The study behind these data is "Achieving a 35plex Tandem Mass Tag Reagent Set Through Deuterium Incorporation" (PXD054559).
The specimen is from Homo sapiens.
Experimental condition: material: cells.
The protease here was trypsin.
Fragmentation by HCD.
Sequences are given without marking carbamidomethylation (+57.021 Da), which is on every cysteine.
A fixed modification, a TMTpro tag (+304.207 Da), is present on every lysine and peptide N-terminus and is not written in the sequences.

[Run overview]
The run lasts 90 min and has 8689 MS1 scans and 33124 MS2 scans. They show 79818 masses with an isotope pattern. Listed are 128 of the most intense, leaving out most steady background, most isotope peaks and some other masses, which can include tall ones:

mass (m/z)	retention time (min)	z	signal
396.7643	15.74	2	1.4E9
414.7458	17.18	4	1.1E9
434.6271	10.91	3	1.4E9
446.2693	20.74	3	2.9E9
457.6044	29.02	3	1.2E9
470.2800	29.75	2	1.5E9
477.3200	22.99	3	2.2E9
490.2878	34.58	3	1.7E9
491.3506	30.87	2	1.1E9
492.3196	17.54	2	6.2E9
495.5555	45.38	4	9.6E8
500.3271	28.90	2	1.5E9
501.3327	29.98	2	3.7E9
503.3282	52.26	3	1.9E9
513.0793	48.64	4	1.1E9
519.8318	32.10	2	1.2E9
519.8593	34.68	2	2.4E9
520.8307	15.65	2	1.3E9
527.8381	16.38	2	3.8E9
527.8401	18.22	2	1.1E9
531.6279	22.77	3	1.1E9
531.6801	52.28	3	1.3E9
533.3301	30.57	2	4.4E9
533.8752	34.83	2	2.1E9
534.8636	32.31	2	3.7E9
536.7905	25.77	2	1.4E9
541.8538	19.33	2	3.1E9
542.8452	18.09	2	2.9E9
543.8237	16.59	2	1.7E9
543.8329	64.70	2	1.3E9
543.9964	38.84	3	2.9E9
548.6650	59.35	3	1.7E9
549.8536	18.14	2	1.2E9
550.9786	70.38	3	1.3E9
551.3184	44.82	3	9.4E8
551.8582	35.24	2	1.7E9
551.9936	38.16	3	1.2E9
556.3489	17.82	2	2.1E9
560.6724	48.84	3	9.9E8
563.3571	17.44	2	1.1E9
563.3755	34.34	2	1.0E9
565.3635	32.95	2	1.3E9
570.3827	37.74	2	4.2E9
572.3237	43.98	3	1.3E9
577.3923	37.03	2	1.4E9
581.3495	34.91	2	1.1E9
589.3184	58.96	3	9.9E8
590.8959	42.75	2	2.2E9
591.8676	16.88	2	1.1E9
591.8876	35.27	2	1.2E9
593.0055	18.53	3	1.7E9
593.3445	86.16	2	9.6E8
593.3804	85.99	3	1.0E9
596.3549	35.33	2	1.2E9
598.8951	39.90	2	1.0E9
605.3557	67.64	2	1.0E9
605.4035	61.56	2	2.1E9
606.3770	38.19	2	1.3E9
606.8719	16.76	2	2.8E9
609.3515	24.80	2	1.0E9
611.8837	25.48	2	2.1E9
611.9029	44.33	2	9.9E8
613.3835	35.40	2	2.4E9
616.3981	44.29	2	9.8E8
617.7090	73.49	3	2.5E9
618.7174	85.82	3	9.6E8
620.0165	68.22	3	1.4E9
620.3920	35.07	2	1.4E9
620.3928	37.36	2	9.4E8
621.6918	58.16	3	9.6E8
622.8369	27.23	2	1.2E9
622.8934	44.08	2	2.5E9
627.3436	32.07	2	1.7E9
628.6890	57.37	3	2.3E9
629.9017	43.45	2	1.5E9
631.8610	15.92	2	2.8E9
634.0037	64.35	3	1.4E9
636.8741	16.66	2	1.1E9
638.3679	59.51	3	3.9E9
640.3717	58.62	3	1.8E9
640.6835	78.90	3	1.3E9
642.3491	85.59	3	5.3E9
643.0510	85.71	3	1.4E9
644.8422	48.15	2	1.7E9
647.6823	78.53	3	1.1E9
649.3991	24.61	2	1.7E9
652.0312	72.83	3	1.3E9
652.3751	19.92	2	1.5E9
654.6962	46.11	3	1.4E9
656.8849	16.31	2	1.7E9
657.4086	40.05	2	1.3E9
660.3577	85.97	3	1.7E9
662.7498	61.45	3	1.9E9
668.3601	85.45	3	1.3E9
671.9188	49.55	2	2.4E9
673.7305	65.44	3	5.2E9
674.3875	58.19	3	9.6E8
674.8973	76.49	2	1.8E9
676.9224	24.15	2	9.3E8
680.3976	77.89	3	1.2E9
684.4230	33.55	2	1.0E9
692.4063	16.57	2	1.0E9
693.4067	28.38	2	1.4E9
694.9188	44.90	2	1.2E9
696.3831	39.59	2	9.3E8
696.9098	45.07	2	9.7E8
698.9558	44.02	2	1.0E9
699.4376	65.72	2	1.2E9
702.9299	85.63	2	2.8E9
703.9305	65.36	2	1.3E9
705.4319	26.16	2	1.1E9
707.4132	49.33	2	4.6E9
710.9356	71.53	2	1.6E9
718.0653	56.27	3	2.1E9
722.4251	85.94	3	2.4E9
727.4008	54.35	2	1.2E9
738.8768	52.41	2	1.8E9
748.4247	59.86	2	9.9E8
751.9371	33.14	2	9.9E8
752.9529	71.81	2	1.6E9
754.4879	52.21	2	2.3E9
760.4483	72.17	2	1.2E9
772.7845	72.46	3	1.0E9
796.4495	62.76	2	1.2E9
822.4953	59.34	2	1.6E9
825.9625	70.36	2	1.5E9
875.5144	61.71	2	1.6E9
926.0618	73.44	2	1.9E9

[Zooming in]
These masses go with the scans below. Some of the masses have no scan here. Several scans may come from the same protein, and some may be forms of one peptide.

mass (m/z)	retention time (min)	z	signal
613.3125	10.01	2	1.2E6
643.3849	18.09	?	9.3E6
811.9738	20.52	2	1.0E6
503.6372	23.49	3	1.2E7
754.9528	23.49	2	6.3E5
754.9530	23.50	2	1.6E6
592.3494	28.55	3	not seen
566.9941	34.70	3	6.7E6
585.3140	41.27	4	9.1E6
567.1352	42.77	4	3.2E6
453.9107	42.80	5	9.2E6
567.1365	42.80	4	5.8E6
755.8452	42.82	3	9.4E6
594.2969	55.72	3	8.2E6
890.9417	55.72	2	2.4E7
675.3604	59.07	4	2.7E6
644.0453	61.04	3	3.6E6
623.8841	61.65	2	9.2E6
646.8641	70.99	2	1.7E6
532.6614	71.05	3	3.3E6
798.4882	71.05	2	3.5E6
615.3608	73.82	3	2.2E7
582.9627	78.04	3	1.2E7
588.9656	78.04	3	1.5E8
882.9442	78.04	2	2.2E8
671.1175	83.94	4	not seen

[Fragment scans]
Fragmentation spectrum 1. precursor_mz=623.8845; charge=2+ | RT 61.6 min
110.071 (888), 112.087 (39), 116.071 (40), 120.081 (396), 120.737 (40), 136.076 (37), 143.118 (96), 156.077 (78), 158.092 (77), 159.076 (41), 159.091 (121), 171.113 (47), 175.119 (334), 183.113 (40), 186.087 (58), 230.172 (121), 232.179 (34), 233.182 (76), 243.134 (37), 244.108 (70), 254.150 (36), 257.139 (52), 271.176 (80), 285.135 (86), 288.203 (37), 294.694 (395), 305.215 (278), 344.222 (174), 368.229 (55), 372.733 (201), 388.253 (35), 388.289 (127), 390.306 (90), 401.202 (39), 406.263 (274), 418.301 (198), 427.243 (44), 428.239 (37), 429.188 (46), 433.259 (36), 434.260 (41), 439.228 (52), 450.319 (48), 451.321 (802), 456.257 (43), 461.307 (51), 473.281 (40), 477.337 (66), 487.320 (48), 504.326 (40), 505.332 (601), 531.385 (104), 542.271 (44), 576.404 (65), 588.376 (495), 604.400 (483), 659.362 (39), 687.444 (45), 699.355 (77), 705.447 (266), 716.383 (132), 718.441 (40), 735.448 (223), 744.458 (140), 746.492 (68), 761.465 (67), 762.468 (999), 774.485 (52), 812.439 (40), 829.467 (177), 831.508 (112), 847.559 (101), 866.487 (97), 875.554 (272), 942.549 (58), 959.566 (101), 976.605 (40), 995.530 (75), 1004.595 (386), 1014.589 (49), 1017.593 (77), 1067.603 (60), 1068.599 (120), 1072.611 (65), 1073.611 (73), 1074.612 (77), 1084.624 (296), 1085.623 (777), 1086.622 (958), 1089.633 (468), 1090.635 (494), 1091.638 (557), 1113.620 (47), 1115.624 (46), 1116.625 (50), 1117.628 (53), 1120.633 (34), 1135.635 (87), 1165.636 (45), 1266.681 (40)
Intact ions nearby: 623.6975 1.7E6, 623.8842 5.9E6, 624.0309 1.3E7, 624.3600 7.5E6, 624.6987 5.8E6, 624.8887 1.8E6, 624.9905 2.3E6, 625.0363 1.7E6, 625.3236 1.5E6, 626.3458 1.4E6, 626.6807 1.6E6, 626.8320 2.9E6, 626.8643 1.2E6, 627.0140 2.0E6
Proposed peptide: LIGWGQIR [probable]
Source protein: Eukaryotic translation initiation factor 2 subunit 3 (EIF2S3, P41091) (or a close relative)
Interpreted peaks: y1 175.119, whole tag 305.215, b1 418.301, y7 829.467, y6 716.383, immonium W 159.091, b5 831.508, b2 531.385, b6 959.566, a1 390.306, y2-NH3 271.176, y1-NH3 158.092, y6-NH3 699.355, a4 746.492, b6-NH3 942.549, b4 774.485, y4-NH3 456.257, y4 473.281, y7-NH3 812.439, y5 659.362, immonium R-NH3 112.087, y2 288.203
Looks chimeric with: TVVTGIEMFHK [z=3] - y1 451.321, b2 505.332, y2 588.376, b3 604.400, b4 705.447, y3 735.448, b5 762.468, y4 866.487, b6 875.554, y5 995.530, b7 1004.595, b8 1135.635, y7 1165.636, y8 1266.681

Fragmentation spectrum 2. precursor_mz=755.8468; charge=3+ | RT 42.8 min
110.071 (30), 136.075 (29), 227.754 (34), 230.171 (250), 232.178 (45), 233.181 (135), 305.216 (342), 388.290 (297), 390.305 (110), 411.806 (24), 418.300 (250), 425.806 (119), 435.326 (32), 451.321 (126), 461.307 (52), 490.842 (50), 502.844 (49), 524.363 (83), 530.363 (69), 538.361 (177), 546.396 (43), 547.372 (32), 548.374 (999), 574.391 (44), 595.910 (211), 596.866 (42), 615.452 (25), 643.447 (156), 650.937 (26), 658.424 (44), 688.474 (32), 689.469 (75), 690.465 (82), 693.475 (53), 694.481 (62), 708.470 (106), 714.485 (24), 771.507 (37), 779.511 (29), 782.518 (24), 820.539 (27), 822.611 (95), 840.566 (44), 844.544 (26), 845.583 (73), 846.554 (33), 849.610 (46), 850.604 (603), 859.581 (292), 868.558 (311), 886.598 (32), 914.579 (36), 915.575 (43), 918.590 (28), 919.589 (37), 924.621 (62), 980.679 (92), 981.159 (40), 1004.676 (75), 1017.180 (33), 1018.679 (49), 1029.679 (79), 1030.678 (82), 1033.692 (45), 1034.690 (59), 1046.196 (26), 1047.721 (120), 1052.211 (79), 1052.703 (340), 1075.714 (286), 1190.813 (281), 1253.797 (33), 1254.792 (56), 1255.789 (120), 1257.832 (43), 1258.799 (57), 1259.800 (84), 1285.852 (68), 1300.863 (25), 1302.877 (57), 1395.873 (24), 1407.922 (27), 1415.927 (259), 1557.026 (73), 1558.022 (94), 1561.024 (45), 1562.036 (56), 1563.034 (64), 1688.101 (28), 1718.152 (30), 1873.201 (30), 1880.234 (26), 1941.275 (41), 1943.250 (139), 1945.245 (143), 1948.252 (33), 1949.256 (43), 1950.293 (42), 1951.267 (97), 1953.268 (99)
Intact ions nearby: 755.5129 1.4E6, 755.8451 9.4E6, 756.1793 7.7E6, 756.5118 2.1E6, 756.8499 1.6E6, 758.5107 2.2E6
Proposed peptide: LKPGAPLKPK [confident]
Source protein: Filamin-B (FLNB, O75369)
Interpreted peaks: y2 548.374, b2 850.604, whole tag 305.216, int PGAPLK 868.558, b8^2+ 859.581, b5 1075.714, y5 1190.813, y8 1415.927, b1 418.300, y5^2+ 595.910, b5^2+ 538.361, int PLK 643.447, y1 451.321, a5 1047.721, b2^2+ 425.806, a1 390.305, y8^2+ 708.470, a2 822.611, y3 980.679, b4 1004.676, y2-H2O 530.363, b7 1285.852, y9^2+ 924.621, y3^2+ 490.842, b4^2+ 502.844, int KPGA 658.424, int LK 546.396, b8 1718.152, int APLK 714.485

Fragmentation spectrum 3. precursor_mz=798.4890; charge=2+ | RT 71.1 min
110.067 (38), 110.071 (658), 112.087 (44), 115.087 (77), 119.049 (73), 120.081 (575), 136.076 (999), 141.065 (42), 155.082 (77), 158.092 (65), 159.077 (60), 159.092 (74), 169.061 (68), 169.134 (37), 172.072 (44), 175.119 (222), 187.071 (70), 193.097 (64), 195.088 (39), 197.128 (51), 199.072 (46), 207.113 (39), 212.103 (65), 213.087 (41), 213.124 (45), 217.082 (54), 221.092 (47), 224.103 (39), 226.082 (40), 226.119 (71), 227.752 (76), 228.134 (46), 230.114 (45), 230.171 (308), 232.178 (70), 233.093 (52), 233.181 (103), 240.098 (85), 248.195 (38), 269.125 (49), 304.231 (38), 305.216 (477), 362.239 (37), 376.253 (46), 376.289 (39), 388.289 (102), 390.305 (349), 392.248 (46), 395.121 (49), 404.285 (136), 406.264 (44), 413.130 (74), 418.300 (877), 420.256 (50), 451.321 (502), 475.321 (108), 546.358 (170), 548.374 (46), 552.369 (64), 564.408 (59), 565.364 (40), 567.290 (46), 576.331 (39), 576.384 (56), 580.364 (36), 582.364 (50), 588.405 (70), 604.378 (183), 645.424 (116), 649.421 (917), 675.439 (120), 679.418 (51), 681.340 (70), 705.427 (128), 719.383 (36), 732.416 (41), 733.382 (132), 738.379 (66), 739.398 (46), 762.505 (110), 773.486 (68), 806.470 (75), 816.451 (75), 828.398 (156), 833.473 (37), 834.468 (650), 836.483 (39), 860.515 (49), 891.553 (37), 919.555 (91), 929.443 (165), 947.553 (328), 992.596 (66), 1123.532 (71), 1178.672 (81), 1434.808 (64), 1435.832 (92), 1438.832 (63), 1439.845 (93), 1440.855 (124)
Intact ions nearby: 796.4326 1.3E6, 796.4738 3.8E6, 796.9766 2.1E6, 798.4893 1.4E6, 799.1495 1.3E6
Proposed peptide: LWTEIPTK [confident]
Source protein: Inositol 1,4,5-trisphosphate-gated calcium channel ITPR2 (ITPR2, Q14571)
Interpreted peaks: y3 649.421, b1 418.300, b4 834.468, y1 451.321, whole tag 305.216, a1 390.305, b5 947.553, b2 604.378, b3 705.427, y4 762.505, a5 919.555, y7 1178.672, a4 806.470, b4-H2O 816.451, immonium W 159.092, y6 992.596, y2 552.369, a2 576.384, y5 891.553

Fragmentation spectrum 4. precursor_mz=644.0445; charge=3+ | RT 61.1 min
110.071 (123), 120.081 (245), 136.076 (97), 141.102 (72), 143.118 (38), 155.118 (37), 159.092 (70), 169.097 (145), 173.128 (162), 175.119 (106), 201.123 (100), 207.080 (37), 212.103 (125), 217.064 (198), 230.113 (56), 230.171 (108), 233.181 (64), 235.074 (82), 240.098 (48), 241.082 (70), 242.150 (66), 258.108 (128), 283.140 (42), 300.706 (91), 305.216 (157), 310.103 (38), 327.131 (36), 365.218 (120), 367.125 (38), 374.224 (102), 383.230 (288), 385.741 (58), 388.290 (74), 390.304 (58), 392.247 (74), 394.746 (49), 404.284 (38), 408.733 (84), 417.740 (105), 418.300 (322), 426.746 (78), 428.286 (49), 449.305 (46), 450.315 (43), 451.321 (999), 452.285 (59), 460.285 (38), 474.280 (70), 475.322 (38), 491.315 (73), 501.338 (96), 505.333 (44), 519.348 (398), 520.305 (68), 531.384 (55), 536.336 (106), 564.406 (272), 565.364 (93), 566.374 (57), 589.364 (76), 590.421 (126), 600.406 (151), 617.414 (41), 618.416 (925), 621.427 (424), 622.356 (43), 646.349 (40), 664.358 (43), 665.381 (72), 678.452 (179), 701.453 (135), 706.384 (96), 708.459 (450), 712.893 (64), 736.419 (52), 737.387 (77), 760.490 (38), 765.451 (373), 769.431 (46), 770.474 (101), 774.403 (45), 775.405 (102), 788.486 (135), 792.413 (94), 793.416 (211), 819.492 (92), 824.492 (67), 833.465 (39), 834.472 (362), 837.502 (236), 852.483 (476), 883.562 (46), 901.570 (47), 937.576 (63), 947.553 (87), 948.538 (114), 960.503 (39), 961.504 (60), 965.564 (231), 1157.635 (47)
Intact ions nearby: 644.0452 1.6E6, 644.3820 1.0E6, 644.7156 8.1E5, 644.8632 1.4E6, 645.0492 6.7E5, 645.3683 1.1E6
Proposed peptide: LTVM[Oxidation]SLQESGLK [confident]
Source protein: Filamin-B (FLNB, O75369)
Interpreted peaks: y1 451.321, b3 618.416, b5 852.483, y4 708.459, y3 621.427, b2 519.348, b4 765.451, b5-H2O 834.472, b1 418.300, y2 564.406, y5 837.502, b6 965.564, int M[Oxidation]S-H2O 217.064, int TV-CO 173.128, whole tag 305.216, b3-H2O 600.406, b4-CH4SO 701.453, b5-CH4SO 788.486, int QE 258.108, a3 590.421, y6-NH3 948.538, int TV 201.123, b2-H2O 501.338, y5-H2O 819.492, b6-H2O 947.553, int M[Oxidation]S 235.074, y6-H2O^2+ 474.280, a5 824.492, int LQ 242.150, a6 937.576, a1 390.304, int QE-CO 230.113, int QE-H2O 240.098, b6-CH4SO 901.570, int M[Oxidation]S-CO 207.080

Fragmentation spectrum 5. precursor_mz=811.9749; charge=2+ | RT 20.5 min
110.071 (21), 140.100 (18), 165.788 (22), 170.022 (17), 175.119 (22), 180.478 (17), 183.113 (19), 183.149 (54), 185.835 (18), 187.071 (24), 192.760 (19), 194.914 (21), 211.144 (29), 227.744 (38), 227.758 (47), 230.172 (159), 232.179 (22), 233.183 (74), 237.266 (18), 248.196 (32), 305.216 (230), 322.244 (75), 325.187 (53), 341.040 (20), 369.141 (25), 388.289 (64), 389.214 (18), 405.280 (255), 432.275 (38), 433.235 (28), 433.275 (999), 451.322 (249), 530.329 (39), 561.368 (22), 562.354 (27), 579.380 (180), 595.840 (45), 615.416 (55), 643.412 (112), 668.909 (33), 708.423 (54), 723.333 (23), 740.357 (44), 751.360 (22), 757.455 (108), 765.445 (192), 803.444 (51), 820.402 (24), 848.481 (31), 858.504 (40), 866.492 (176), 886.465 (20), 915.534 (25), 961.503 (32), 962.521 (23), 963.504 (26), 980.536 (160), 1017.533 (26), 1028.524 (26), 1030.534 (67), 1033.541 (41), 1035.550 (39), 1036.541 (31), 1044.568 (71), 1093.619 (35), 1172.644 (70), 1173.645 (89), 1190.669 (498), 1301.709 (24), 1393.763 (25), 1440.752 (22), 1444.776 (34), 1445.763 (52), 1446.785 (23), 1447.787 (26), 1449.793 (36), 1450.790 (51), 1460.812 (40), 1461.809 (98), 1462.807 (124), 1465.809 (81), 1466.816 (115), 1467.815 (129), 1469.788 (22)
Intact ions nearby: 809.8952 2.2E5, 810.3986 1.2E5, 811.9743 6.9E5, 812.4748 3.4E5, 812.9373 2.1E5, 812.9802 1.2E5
Proposed peptide: QPLNTGEQK [confident]
Source protein: Ubiquitin carboxyl-terminal hydrolase 34 (USP34, Q70CQ2)
Interpreted peaks: b1 433.275, y8 1190.669, a1 405.280, y1 451.322, whole tag 305.216, y4 765.445, y2 579.380, y5 866.492, y6 980.536, b3 643.412, b4 757.455, y8-NH3 1173.645, b7 1044.568, a3 615.416, y3 708.423, int PL-CO 183.149, int PLN 325.187, y8^2+ 595.840, b5 858.504, b2 530.329, y7 1093.619, y5-H2O 848.481, int PL 211.144, y2-NH3 562.354, y6-NH3 963.504, int GE 187.071, y6-H2O 962.521, y2-H2O 561.368

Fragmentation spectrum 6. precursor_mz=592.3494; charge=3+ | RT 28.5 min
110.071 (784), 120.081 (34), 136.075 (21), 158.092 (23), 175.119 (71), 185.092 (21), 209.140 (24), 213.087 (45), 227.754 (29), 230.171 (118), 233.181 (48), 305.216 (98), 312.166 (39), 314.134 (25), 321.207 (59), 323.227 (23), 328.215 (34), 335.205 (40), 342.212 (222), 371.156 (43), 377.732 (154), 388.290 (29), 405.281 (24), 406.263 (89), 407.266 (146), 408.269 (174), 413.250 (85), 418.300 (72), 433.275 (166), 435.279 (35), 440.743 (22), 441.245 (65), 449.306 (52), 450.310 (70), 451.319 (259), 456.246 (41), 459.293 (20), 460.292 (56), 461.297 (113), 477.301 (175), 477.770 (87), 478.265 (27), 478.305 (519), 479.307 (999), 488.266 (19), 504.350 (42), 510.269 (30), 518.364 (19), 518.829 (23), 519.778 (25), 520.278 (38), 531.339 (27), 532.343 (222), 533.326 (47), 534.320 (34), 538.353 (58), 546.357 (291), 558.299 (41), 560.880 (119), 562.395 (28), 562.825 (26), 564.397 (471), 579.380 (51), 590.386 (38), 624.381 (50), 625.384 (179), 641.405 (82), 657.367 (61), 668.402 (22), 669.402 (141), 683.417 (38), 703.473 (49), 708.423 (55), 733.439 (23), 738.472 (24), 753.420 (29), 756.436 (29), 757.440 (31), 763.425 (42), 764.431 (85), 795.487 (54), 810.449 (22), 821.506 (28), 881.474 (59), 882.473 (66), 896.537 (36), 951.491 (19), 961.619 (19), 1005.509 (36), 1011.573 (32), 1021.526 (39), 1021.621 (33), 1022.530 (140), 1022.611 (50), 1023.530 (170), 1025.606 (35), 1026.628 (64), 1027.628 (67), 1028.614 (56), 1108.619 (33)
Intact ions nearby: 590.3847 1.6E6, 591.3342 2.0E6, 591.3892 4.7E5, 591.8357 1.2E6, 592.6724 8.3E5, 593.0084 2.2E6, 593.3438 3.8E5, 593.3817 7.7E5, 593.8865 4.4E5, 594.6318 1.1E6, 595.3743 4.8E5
Proposed peptide: LQHAAELEQK [confident]
Source protein: Inositol 1,4,5-trisphosphate-gated calcium channel ITPR2 (ITPR2, Q14571)
Interpreted peaks: immonium H 110.071, b2 546.357, y1 451.319, b3^2+ 342.212, b4^2+ 377.732, whole tag 305.216, b6^2+ 477.770, b5^2+ 413.250, b1 418.300, y3 708.423, y2 579.380, b3 683.417, y4 821.506, a2 518.364
Looks chimeric with: LDYGQHVVAGTPGR [z=3] - y1 175.119, b2 533.326, y6 558.299, y7 657.367, y8 756.436, b5 881.474

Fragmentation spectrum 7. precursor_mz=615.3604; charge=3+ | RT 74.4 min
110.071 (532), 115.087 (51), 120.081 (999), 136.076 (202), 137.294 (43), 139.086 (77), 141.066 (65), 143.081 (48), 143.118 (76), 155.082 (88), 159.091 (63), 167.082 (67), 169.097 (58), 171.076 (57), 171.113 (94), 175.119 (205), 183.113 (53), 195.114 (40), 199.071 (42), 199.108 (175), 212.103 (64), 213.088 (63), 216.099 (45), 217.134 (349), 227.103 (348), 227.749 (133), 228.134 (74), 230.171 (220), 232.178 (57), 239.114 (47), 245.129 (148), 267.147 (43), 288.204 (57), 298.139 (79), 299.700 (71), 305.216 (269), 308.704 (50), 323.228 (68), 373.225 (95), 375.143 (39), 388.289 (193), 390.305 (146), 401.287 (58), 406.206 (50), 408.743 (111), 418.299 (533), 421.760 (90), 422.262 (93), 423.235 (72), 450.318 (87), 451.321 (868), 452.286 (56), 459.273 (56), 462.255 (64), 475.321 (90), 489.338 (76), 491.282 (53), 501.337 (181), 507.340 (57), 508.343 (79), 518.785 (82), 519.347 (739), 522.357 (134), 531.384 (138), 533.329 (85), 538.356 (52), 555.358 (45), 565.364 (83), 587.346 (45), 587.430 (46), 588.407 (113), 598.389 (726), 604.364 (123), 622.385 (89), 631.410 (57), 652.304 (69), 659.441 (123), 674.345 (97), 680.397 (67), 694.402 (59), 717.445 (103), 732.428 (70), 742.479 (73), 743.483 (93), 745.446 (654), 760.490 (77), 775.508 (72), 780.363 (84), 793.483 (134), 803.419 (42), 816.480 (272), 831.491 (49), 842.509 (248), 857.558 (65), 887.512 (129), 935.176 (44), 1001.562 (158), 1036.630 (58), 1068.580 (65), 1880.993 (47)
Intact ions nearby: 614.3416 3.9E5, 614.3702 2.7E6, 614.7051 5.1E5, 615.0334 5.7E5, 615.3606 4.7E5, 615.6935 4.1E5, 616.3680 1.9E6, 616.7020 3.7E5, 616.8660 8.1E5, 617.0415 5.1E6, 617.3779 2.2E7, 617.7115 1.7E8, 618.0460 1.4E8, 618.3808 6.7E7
Proposed peptide: LTPEAANPFFK via the M+1 peak [confident]
Source protein: Ubiquitin carboxyl-terminal hydrolase 34 (USP34, Q70CQ2)
Interpreted peaks: immonium F 120.081, y1 451.321, b2 519.347, y2 598.389, b4 745.446, b1 418.299, int PF-CO 217.134, int PE 227.103, b5 816.480, whole tag 305.216, y4 842.509, b2-H2O 501.337, int TP 199.108, b7 1001.562, int PF 245.129, a1 390.305, b6 887.512, a3 588.407, a4 717.445, int TP-CO 171.113, y4^2+ 13C 422.262, y4^2+ 421.760, int PEA 298.139, y2^2+ 299.700, int NP 212.103, int AA-CO 115.087, int AA 143.081

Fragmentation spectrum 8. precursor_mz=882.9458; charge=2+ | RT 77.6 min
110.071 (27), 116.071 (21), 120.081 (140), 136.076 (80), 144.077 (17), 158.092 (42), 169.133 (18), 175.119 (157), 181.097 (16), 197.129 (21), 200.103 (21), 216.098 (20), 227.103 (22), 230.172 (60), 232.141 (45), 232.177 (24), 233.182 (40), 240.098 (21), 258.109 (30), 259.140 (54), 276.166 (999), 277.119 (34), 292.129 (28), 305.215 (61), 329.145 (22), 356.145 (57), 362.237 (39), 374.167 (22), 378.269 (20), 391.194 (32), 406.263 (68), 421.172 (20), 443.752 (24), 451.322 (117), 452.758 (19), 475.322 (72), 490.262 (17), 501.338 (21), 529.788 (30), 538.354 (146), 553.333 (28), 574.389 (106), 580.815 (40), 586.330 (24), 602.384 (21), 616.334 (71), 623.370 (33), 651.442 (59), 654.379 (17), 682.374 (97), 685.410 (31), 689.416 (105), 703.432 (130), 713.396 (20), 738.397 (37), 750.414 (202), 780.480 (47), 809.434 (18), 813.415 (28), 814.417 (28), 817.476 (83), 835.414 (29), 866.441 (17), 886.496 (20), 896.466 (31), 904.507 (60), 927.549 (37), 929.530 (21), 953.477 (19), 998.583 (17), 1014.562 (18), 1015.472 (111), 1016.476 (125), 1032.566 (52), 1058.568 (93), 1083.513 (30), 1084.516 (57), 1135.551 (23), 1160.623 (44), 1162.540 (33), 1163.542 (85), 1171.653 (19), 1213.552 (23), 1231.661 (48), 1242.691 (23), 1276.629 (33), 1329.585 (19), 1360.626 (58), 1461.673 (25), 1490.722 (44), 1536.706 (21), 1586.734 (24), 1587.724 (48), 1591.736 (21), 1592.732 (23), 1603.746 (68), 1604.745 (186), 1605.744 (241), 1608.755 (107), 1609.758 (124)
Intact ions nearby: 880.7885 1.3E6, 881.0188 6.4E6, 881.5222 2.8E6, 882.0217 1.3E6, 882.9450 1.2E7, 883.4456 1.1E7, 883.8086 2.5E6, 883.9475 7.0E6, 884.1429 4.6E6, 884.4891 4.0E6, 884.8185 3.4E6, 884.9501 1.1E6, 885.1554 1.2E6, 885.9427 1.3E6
Proposed peptide: TFEMSDFIVDTR [confident]
Source protein: Filamin-B (FLNB, O75369)
Interpreted peaks: y2 276.166, y6 750.414, y1 175.119, immonium F 120.081, b6 13C 1016.476, b6 1015.472, b3 682.374, b1 406.263, whole tag 305.215, y2-NH3 259.140, y1-NH3 158.092, b7 1162.540, y3 391.194, y9 1083.513, b4 13C 814.417, b4 813.415, b2 553.333, y3-NH3 374.167, a1 378.269, y4 490.262, a3 654.379

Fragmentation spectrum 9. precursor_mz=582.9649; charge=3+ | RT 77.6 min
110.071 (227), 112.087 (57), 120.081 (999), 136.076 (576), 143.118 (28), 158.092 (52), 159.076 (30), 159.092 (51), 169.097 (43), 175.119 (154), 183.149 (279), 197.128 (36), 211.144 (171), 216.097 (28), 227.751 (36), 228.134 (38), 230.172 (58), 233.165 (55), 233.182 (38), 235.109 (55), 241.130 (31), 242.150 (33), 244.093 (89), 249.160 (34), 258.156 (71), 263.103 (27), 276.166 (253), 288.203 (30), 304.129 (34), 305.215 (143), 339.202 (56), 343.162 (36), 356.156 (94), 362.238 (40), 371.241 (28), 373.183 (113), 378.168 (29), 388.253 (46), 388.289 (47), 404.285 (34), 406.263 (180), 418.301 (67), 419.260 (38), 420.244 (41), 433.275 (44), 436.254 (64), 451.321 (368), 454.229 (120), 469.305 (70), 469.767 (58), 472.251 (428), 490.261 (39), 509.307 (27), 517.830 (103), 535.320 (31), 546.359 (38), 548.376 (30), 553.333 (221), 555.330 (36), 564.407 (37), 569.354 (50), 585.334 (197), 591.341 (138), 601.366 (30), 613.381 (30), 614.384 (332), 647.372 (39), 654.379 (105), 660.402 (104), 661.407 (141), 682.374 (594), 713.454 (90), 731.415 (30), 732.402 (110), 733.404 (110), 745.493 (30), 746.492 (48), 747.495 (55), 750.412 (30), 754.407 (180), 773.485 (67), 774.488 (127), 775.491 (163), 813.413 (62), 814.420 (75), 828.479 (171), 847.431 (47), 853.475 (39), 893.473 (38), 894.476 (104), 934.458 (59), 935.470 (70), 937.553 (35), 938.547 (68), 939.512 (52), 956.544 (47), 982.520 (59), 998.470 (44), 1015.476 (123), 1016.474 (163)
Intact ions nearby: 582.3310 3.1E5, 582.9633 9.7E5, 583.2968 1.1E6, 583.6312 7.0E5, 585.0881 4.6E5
Compared with scan 8, this peptide measures about 18.00 Da lighter. Recurring here: that scan's b1, b2, b3, b4, b6 and y1. Moved by the same mass: that scan's y2 to 258.156, y3 to 373.183, y4 to 472.251, y6 to 732.402.
Proposed peptide: TFEMSDFIVDT[Dehydrated]R [possible] / TFEMSDFIVD[Dehydrated]TR [unlikely]
The peaks do not settle the modification site.
Source protein: Filamin-B (FLNB, O75369)
Interpreted peaks (first sequence): immonium F 120.081, b3 682.374, y4 472.251, b2 553.333, y5 585.334, b1 406.263, y1 175.119, whole tag 305.215, b6 1015.476, y3 373.183, y6 732.402, a3 654.379, y3-NH3 356.156, y2 258.156, b4 813.413, y8 934.458, immonium R-NH3 112.087, y1-NH3 158.092, y7 847.431, b2-H2O 535.320, y2-NH3 241.130

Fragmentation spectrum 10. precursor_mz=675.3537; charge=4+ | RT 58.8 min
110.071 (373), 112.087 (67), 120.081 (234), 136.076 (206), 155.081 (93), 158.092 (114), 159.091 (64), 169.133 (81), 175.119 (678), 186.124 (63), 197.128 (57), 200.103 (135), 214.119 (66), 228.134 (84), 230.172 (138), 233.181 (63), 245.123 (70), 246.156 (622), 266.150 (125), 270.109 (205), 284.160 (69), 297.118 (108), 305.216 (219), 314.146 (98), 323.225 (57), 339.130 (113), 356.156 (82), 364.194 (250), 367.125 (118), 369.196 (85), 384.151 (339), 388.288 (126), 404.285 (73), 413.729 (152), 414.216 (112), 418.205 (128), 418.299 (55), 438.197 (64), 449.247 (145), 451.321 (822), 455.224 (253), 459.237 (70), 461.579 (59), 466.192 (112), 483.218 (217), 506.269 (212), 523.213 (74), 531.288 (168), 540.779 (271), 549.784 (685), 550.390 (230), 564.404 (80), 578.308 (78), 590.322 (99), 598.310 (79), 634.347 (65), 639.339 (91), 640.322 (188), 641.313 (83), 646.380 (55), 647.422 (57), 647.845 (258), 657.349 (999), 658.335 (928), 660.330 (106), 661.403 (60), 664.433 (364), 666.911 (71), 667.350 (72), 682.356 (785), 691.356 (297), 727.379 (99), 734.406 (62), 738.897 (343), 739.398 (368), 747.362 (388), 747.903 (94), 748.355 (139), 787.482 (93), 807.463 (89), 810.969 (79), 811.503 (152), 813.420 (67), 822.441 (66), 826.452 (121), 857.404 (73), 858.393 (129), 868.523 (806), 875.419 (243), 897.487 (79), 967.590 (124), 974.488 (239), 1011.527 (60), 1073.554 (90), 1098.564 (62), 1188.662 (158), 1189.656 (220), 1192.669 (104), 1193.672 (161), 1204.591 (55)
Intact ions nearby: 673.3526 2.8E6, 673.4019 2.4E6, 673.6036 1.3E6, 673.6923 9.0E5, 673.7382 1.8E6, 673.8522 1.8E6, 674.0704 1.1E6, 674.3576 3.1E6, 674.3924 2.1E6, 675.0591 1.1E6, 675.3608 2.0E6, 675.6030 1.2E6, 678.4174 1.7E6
Proposed peptide: NGNHVANSPVSIMVVQSEIGDAR [confident]
Source protein: Filamin-B (FLNB, O75369)
Interpreted peaks: b11-H2O^2+ 682.356, b8^2+ 549.784, y1 175.119, y2 246.156, y7 747.362, immonium H 110.071, b12-H2O^2+ 13C 739.398, b12-H2O^2+ 738.897, b11^2+ 691.356, b8-H2O^2+ 540.779, b10^2+ 647.845, b4^2+ 364.194, y8 875.419, y9 974.488, whole tag 305.216, b7^2+ 506.269, y5 531.288, b5^2+ 413.729, b6^2+ 449.247, y8-NH3 858.393, y4 418.205, y5^2+ 266.150, b5 826.452, y1-NH3 158.092, y6 660.330, b3 590.322, b4 727.379, b12^2+ 747.903, b10-NH3^2+ 639.339, y10 1073.554, int VQ 228.134, int PV-CO 169.133, b9^2+ 598.310, b6 897.487, y8-H2O 857.404, int SPV 284.160, b13^2+ 813.420, immonium R-NH3 112.087, b8 1098.564, b7 1011.527, int PV 197.128, y11 1204.591

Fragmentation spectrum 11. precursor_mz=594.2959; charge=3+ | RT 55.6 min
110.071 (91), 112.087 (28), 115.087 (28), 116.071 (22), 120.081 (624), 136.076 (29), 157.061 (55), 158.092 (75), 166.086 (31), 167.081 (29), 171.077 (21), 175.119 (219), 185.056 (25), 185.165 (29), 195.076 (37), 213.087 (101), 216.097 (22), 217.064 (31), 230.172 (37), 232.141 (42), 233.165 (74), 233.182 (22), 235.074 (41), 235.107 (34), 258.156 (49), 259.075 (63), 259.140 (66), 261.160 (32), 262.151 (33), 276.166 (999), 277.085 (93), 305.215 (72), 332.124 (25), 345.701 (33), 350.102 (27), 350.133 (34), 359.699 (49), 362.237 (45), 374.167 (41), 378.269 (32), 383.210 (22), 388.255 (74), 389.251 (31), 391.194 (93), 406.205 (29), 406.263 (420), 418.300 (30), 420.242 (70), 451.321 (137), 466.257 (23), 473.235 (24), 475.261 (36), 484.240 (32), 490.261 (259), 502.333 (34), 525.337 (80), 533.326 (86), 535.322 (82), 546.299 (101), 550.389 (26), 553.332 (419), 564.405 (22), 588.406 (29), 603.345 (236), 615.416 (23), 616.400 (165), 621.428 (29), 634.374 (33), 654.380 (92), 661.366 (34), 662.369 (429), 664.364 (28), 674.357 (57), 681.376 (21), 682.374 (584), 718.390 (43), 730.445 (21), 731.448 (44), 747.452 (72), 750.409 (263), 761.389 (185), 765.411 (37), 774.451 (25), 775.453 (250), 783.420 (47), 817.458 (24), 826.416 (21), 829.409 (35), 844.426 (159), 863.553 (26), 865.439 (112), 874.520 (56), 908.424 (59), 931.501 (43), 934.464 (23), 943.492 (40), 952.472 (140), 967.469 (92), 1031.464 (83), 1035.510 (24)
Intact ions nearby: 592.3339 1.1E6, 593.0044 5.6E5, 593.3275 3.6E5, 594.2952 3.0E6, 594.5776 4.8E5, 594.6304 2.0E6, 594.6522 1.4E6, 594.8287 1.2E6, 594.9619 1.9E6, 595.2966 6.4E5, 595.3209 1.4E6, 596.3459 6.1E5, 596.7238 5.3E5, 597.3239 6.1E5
Relative to scan 8, this peptide measures about 15.99 Da heavier. The peaks in common include scan 8's b1, b2, b3, y1, y2, y3, y4 and y6. Moved by the same mass: scan 8's b4 to 829.409, b6 to 1031.464.
Proposed peptide: TFEM[Oxidation]SDFIVDTR [confident]
Source protein: Filamin-B (FLNB, O75369)
Interpreted peaks: y2 276.166, immonium F 120.081, b3 682.374, b1 406.263, b2 553.332, y6 750.409, y4 490.261, y5 603.345, y1 175.119, y8 952.472, y7 865.439, int EM[Oxidation] 277.085, y3 391.194, b6-CH4SO 967.469, a3 654.380, b6 1031.464, b2-H2O 535.322, a2 525.337, y1-NH3 158.092, int FI-CO 233.165, whole tag 305.215, y2-NH3 259.140, int EM[Oxidation]-H2O 259.075, y2-H2O 258.156, int M[Oxidation]S 235.074, y3-NH3 374.167, b4-CH4SO 765.411, b4 829.409, int SDF 350.133, int FI 261.160, a1 378.269, int M[Oxidation]S-H2O 217.064, b3-H2O 664.364, immonium R-NH3 112.087, int M[Oxidation]SD 350.102, int SDF-H2O 332.124, y4-NH3 473.235, y9-CH4SO 1035.510, y8-H2O 934.464
Looks chimeric with: DIELVM[Oxidation]SQANVSR [z=3] - y2 262.151, y4 475.261, b2 533.326, y5 546.299, b3 662.369, y6 674.357, y7 761.389, b4 775.453, b5 874.520, y8 908.424

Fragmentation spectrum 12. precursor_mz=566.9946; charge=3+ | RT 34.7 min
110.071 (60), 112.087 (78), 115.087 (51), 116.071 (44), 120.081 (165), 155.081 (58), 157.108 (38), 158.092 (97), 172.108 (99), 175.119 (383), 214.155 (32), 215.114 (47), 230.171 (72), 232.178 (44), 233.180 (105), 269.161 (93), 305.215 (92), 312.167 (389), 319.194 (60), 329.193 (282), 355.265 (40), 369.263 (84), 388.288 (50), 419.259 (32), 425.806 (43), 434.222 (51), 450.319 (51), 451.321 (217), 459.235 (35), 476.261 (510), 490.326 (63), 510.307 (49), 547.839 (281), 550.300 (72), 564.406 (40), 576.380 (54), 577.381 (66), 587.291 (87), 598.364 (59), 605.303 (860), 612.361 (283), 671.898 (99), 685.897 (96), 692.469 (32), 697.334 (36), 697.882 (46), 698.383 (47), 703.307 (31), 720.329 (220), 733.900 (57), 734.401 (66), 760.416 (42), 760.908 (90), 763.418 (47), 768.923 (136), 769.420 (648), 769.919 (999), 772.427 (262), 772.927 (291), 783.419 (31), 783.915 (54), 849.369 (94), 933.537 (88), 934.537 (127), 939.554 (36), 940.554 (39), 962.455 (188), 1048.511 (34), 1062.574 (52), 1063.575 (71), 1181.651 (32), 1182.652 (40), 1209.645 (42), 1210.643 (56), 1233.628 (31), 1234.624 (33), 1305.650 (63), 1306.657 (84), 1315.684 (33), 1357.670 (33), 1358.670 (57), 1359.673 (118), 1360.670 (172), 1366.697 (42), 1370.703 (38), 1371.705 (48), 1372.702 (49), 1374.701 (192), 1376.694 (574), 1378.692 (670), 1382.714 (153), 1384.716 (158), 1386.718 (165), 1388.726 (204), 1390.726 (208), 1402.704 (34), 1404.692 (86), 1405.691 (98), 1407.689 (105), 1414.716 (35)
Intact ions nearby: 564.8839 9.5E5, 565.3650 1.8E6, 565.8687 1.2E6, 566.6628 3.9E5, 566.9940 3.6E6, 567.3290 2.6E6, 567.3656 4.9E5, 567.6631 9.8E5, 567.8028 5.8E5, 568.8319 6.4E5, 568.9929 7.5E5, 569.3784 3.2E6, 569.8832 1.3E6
Proposed peptide: KLEDEFPGR [confident]
Source protein: Selenoprotein W (SELENOW, P63302)
Interpreted peaks: y5 605.303, y4 476.261, y3-NH3 312.167, y1 175.119, b5^2+ 612.361, y3 329.193, b4^2+ 547.839, y6 720.329, y8 962.455, immonium F 120.081, y1-NH3 158.092, b6^2+ 685.897, y7 849.369, whole tag 305.215, y5-H2O 587.291, b1^2+ 369.263, immonium R-NH3 112.087, b3^2+ 490.326, y2-NH3 215.114, b2^2+ 425.806, y1-H2O 157.108, y4-NH3 459.235, y6-NH3 703.307

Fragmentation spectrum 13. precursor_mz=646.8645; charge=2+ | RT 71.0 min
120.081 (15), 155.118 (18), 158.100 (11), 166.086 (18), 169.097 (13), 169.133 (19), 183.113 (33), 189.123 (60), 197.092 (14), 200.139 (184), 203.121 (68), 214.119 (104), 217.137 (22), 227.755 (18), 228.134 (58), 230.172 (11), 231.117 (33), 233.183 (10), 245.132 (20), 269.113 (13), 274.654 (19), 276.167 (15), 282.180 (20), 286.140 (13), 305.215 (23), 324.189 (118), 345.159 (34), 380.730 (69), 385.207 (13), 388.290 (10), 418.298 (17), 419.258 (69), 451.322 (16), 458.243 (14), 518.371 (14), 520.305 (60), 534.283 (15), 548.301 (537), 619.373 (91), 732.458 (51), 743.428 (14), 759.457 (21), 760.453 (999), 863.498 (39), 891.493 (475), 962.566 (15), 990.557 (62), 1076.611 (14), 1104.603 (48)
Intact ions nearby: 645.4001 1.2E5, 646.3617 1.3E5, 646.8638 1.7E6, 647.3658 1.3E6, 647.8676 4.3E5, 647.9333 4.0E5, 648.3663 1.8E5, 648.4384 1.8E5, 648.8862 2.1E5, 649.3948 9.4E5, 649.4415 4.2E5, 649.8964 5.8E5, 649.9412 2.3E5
Proposed peptide: NEVLMVNIG [confident]
Source protein: Eukaryotic translation initiation factor 2 subunit 3 (EIF2S3, P41091) (or a close relative)
Interpreted peaks: b4 760.453, b2 548.301, b5 891.493, int NI-CO 200.139, int VN 214.119, a3 619.373, b1 419.258, int MV-CO 203.121, b6 990.557, y2 189.123, a2 520.305, int NI 228.134, a4 732.458, b7 1104.603, a5 863.498, int MVN 345.159, int MV 231.117, whole tag 305.215, int LM-CO 217.137, int LM 245.132, a6 962.566, int LMVN 458.243, b4-NH3 743.428, a7 1076.611, y4-NH3 385.207, y3-NH3 286.140

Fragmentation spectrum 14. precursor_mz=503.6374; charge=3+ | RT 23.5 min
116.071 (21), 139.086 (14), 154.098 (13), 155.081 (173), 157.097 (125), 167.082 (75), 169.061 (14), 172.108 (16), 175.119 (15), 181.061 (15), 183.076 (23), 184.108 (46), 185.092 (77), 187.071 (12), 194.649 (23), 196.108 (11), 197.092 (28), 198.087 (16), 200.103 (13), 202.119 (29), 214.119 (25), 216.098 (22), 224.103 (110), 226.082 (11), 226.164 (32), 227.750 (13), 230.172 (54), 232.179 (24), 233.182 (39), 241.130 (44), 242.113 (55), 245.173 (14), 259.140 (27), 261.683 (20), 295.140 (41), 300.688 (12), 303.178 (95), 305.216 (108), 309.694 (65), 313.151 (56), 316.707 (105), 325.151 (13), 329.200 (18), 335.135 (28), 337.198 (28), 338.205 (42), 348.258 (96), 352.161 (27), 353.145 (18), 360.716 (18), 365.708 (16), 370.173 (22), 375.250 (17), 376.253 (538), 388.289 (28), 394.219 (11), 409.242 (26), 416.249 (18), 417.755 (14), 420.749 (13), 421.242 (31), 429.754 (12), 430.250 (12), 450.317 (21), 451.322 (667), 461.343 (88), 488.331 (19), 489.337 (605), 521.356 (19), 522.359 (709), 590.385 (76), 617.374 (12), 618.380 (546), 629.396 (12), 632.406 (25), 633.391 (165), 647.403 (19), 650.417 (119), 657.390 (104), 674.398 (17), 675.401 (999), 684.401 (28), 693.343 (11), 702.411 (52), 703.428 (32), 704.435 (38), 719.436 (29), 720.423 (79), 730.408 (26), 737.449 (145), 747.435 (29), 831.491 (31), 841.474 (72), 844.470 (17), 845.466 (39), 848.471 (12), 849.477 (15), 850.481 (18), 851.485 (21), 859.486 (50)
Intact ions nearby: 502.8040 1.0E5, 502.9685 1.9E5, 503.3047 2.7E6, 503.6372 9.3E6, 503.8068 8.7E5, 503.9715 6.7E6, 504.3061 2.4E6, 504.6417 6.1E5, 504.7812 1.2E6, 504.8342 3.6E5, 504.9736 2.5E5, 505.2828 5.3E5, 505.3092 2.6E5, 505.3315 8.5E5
Proposed peptide: AIEGPSQAK [confident]
Source protein: Filamin-B (FLNB, O75369)
Interpreted peaks: b4 675.401, y2 522.359, y1 451.322, b2 489.337, b3 618.380, b1 376.253, int GP 155.081, y3-NH3 633.391, y4 737.449, int PS-CO 157.097, y3 650.417, int GPS-H2O 224.103, whole tag 305.216, b4-H2O 657.390, a1 348.258, a2 461.343, y4-NH3 720.423, int PS 185.092, a3 590.385, int PS-H2O 167.082, b6-H2O 841.474, int PSQ 313.151, int GPS 242.113, b6 859.486, int PSQ-H2O 295.140, y1^2+ 226.164, a6 831.491, y4-H2O 719.436, y5-NH3^2+ 409.242, y3-H2O 632.406, int GPSQ 370.173, int SQ 216.098, y2^2+ 261.683, a4 647.403, y4-NH3^2+ 360.716, int SQ-H2O 198.087, int QA-CO 172.108, int EG-H2O 169.061, y5^2+ 417.755, int QA 200.103, int EG 187.071

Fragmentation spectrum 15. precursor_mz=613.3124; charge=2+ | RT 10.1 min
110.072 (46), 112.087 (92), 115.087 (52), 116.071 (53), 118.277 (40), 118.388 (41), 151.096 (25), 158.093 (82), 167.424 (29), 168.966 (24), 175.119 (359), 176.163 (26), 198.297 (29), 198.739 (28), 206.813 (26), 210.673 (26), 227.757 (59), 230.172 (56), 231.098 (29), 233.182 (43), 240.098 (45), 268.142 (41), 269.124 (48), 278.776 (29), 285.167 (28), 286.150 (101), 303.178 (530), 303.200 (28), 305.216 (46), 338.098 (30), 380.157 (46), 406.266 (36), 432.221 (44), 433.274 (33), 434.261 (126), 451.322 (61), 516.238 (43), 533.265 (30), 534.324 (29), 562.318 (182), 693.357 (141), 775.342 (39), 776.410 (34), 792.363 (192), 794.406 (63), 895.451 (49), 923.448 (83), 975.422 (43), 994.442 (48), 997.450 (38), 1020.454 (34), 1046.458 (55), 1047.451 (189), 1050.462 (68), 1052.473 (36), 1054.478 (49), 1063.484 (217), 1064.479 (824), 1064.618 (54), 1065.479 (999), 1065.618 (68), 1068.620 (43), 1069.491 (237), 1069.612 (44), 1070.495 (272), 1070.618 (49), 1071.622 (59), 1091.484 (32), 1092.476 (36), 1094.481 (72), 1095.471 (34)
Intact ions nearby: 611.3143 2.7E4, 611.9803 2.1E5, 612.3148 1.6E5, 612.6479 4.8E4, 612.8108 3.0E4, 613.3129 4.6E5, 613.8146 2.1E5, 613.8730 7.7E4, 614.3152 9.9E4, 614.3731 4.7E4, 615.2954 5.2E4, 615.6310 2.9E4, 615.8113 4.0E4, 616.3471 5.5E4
Proposed peptide: EQMTEQR [confident]
Source protein: Inositol 1,4,5-trisphosphate-gated calcium channel ITPR2 (ITPR2, Q14571) (or a close relative)
Interpreted peaks: y2 303.178, y1 175.119, y6 792.363, b2 562.318, b3 693.357, b1 434.261, y2-NH3 286.150, immonium R-NH3 112.087, b5 923.448, y1-NH3 158.093, b4 794.406, a5 895.451, whole tag 305.216, y3 432.221, y4-NH3 516.238, y6-NH3 775.342, a1 406.266, y4 533.265, a2 534.324, y2-H2O 285.167

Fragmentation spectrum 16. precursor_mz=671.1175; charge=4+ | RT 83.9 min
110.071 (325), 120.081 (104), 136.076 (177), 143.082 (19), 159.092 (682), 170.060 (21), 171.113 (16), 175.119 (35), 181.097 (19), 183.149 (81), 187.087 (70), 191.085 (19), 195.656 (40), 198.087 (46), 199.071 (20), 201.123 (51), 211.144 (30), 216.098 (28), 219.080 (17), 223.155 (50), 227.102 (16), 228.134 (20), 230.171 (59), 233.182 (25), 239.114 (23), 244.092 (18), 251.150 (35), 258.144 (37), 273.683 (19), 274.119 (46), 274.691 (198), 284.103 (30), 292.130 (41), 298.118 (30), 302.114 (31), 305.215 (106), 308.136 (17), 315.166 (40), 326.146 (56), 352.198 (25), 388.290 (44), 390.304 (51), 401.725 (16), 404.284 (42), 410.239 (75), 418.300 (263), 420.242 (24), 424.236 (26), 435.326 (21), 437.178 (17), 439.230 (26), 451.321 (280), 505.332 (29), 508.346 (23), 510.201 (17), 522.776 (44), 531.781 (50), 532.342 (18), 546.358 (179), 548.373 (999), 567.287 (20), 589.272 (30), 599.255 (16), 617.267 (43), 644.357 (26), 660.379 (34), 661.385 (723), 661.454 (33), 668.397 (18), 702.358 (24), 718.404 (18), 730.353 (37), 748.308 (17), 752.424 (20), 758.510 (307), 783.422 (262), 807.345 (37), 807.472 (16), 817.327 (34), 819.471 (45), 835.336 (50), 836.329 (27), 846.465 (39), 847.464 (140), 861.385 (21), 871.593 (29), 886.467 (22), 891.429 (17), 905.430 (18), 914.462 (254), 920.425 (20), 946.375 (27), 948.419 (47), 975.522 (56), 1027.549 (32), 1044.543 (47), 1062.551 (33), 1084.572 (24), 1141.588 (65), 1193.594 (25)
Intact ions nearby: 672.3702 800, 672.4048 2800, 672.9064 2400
Proposed peptide: IQDWQSMYQSTHIPIPK via the M+1 peak [confident]
Source protein: WASH complex subunit 5 (WASHC5, Q12768)
Interpreted peaks: y2 548.373, b3 661.385, immonium W 159.092, immonium H 110.071, y4 758.510, y1 451.321, b1 418.300, y2^2+ 274.691, b2 546.358, immonium Y 136.076, b4 847.464, whole tag 305.215, int IP-CO 183.149, b5 975.522, int STH 326.146, a1 390.304, int HI-CO 223.155, b6-H2O 1044.543, int DW-CO 274.119, int QS-H2O 198.087, a4 819.471, int YQ 292.130, int HI 251.150, b6 1062.551, y3 661.454, int DW 302.114, int IP 211.144, y5 871.593, int QS 216.098, int STHI 439.230, b3-NH3 644.357, int THI 352.198, b7 1193.594, int TH 239.114, int SM-CO 191.085, int QD 244.092, b12^2+ 905.430, int SM 219.080, int QSMY 510.201, int STH-H2O 308.136

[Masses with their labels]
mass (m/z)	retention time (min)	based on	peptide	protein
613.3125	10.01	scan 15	EQMTEQR	ITPR2 (or a close relative)
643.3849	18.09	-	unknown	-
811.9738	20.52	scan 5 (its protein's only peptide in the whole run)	QPLNTGEQK	USP34 (rests on one peptide)
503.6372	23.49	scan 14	AIEGPSQAK	FLNB
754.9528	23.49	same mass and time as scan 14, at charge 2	AIEGPSQAK	FLNB
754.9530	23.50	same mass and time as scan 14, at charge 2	AIEGPSQAK	FLNB
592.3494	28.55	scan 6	LQHAAELEQK	ITPR2
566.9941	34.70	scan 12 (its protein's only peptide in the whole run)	KLEDEFPGR	SELENOW (rests on one peptide)
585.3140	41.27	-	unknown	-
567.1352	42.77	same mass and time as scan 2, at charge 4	LKPGAPLKPK	FLNB
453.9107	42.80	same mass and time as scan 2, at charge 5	LKPGAPLKPK	FLNB
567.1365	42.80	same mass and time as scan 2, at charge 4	LKPGAPLKPK	FLNB
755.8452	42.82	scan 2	LKPGAPLKPK	FLNB
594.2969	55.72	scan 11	TFEM[Oxidation]SDFIVDTR	FLNB
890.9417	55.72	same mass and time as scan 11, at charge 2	TFEM[Oxidation]SDFIVDTR	FLNB
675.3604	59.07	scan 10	NGNHVANSPVSIMVVQSEIGDAR	FLNB
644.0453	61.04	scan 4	LTVM[Oxidation]SLQESGLK	FLNB
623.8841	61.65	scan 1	LIGWGQIR	EIF2S3 (or a close relative)
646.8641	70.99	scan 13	NEVLMVNIG	EIF2S3 (or a close relative)
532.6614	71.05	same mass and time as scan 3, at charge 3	LWTEIPTK	ITPR2
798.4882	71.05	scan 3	LWTEIPTK	ITPR2
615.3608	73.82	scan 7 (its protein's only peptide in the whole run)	LTPEAANPFFK via the M+1 peak	USP34 (rests on one peptide)
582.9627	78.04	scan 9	TFEMSDFIVDT[Dehydrated]R (site uncertain)	FLNB
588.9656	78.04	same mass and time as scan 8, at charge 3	TFEMSDFIVDTR	FLNB
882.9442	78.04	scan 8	TFEMSDFIVDTR	FLNB
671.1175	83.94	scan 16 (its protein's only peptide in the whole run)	IQDWQSMYQSTHIPIPK via the M+1 peak	WASHC5 (rests on one peptide)

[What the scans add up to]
- Scans 1 and 13: 2 peptides of Eukaryotic translation initiation factor 2 subunit 3 (EIF2S3, P41091). These scans cover residues 401-409 and 453-460 of its 472 residues. Each could also come from a close relative.
- Scans 2, 4, 8, 9, 10, 11 and 14: 5 peptides of Filamin-B (FLNB, O75369). These scans cover residues 242-251, 585-593, 1981-2003, 2017-2028 and 2290-2301 of its 2602 residues.
- Scans 3, 6 and 15: 3 peptides of Inositol 1,4,5-trisphosphate-gated calcium channel ITPR2 (ITPR2, Q14571). These scans cover residues 92-101, 803-810 and 2672-2678 of its 2701 residues. 1 of the peptides could also come from a close relative.
- Scans 5 and 7: 2 peptides of Ubiquitin carboxyl-terminal hydrolase 34 (USP34, Q70CQ2). These scans cover residues 1969-1977 and 2595-2605 of its 3546 residues.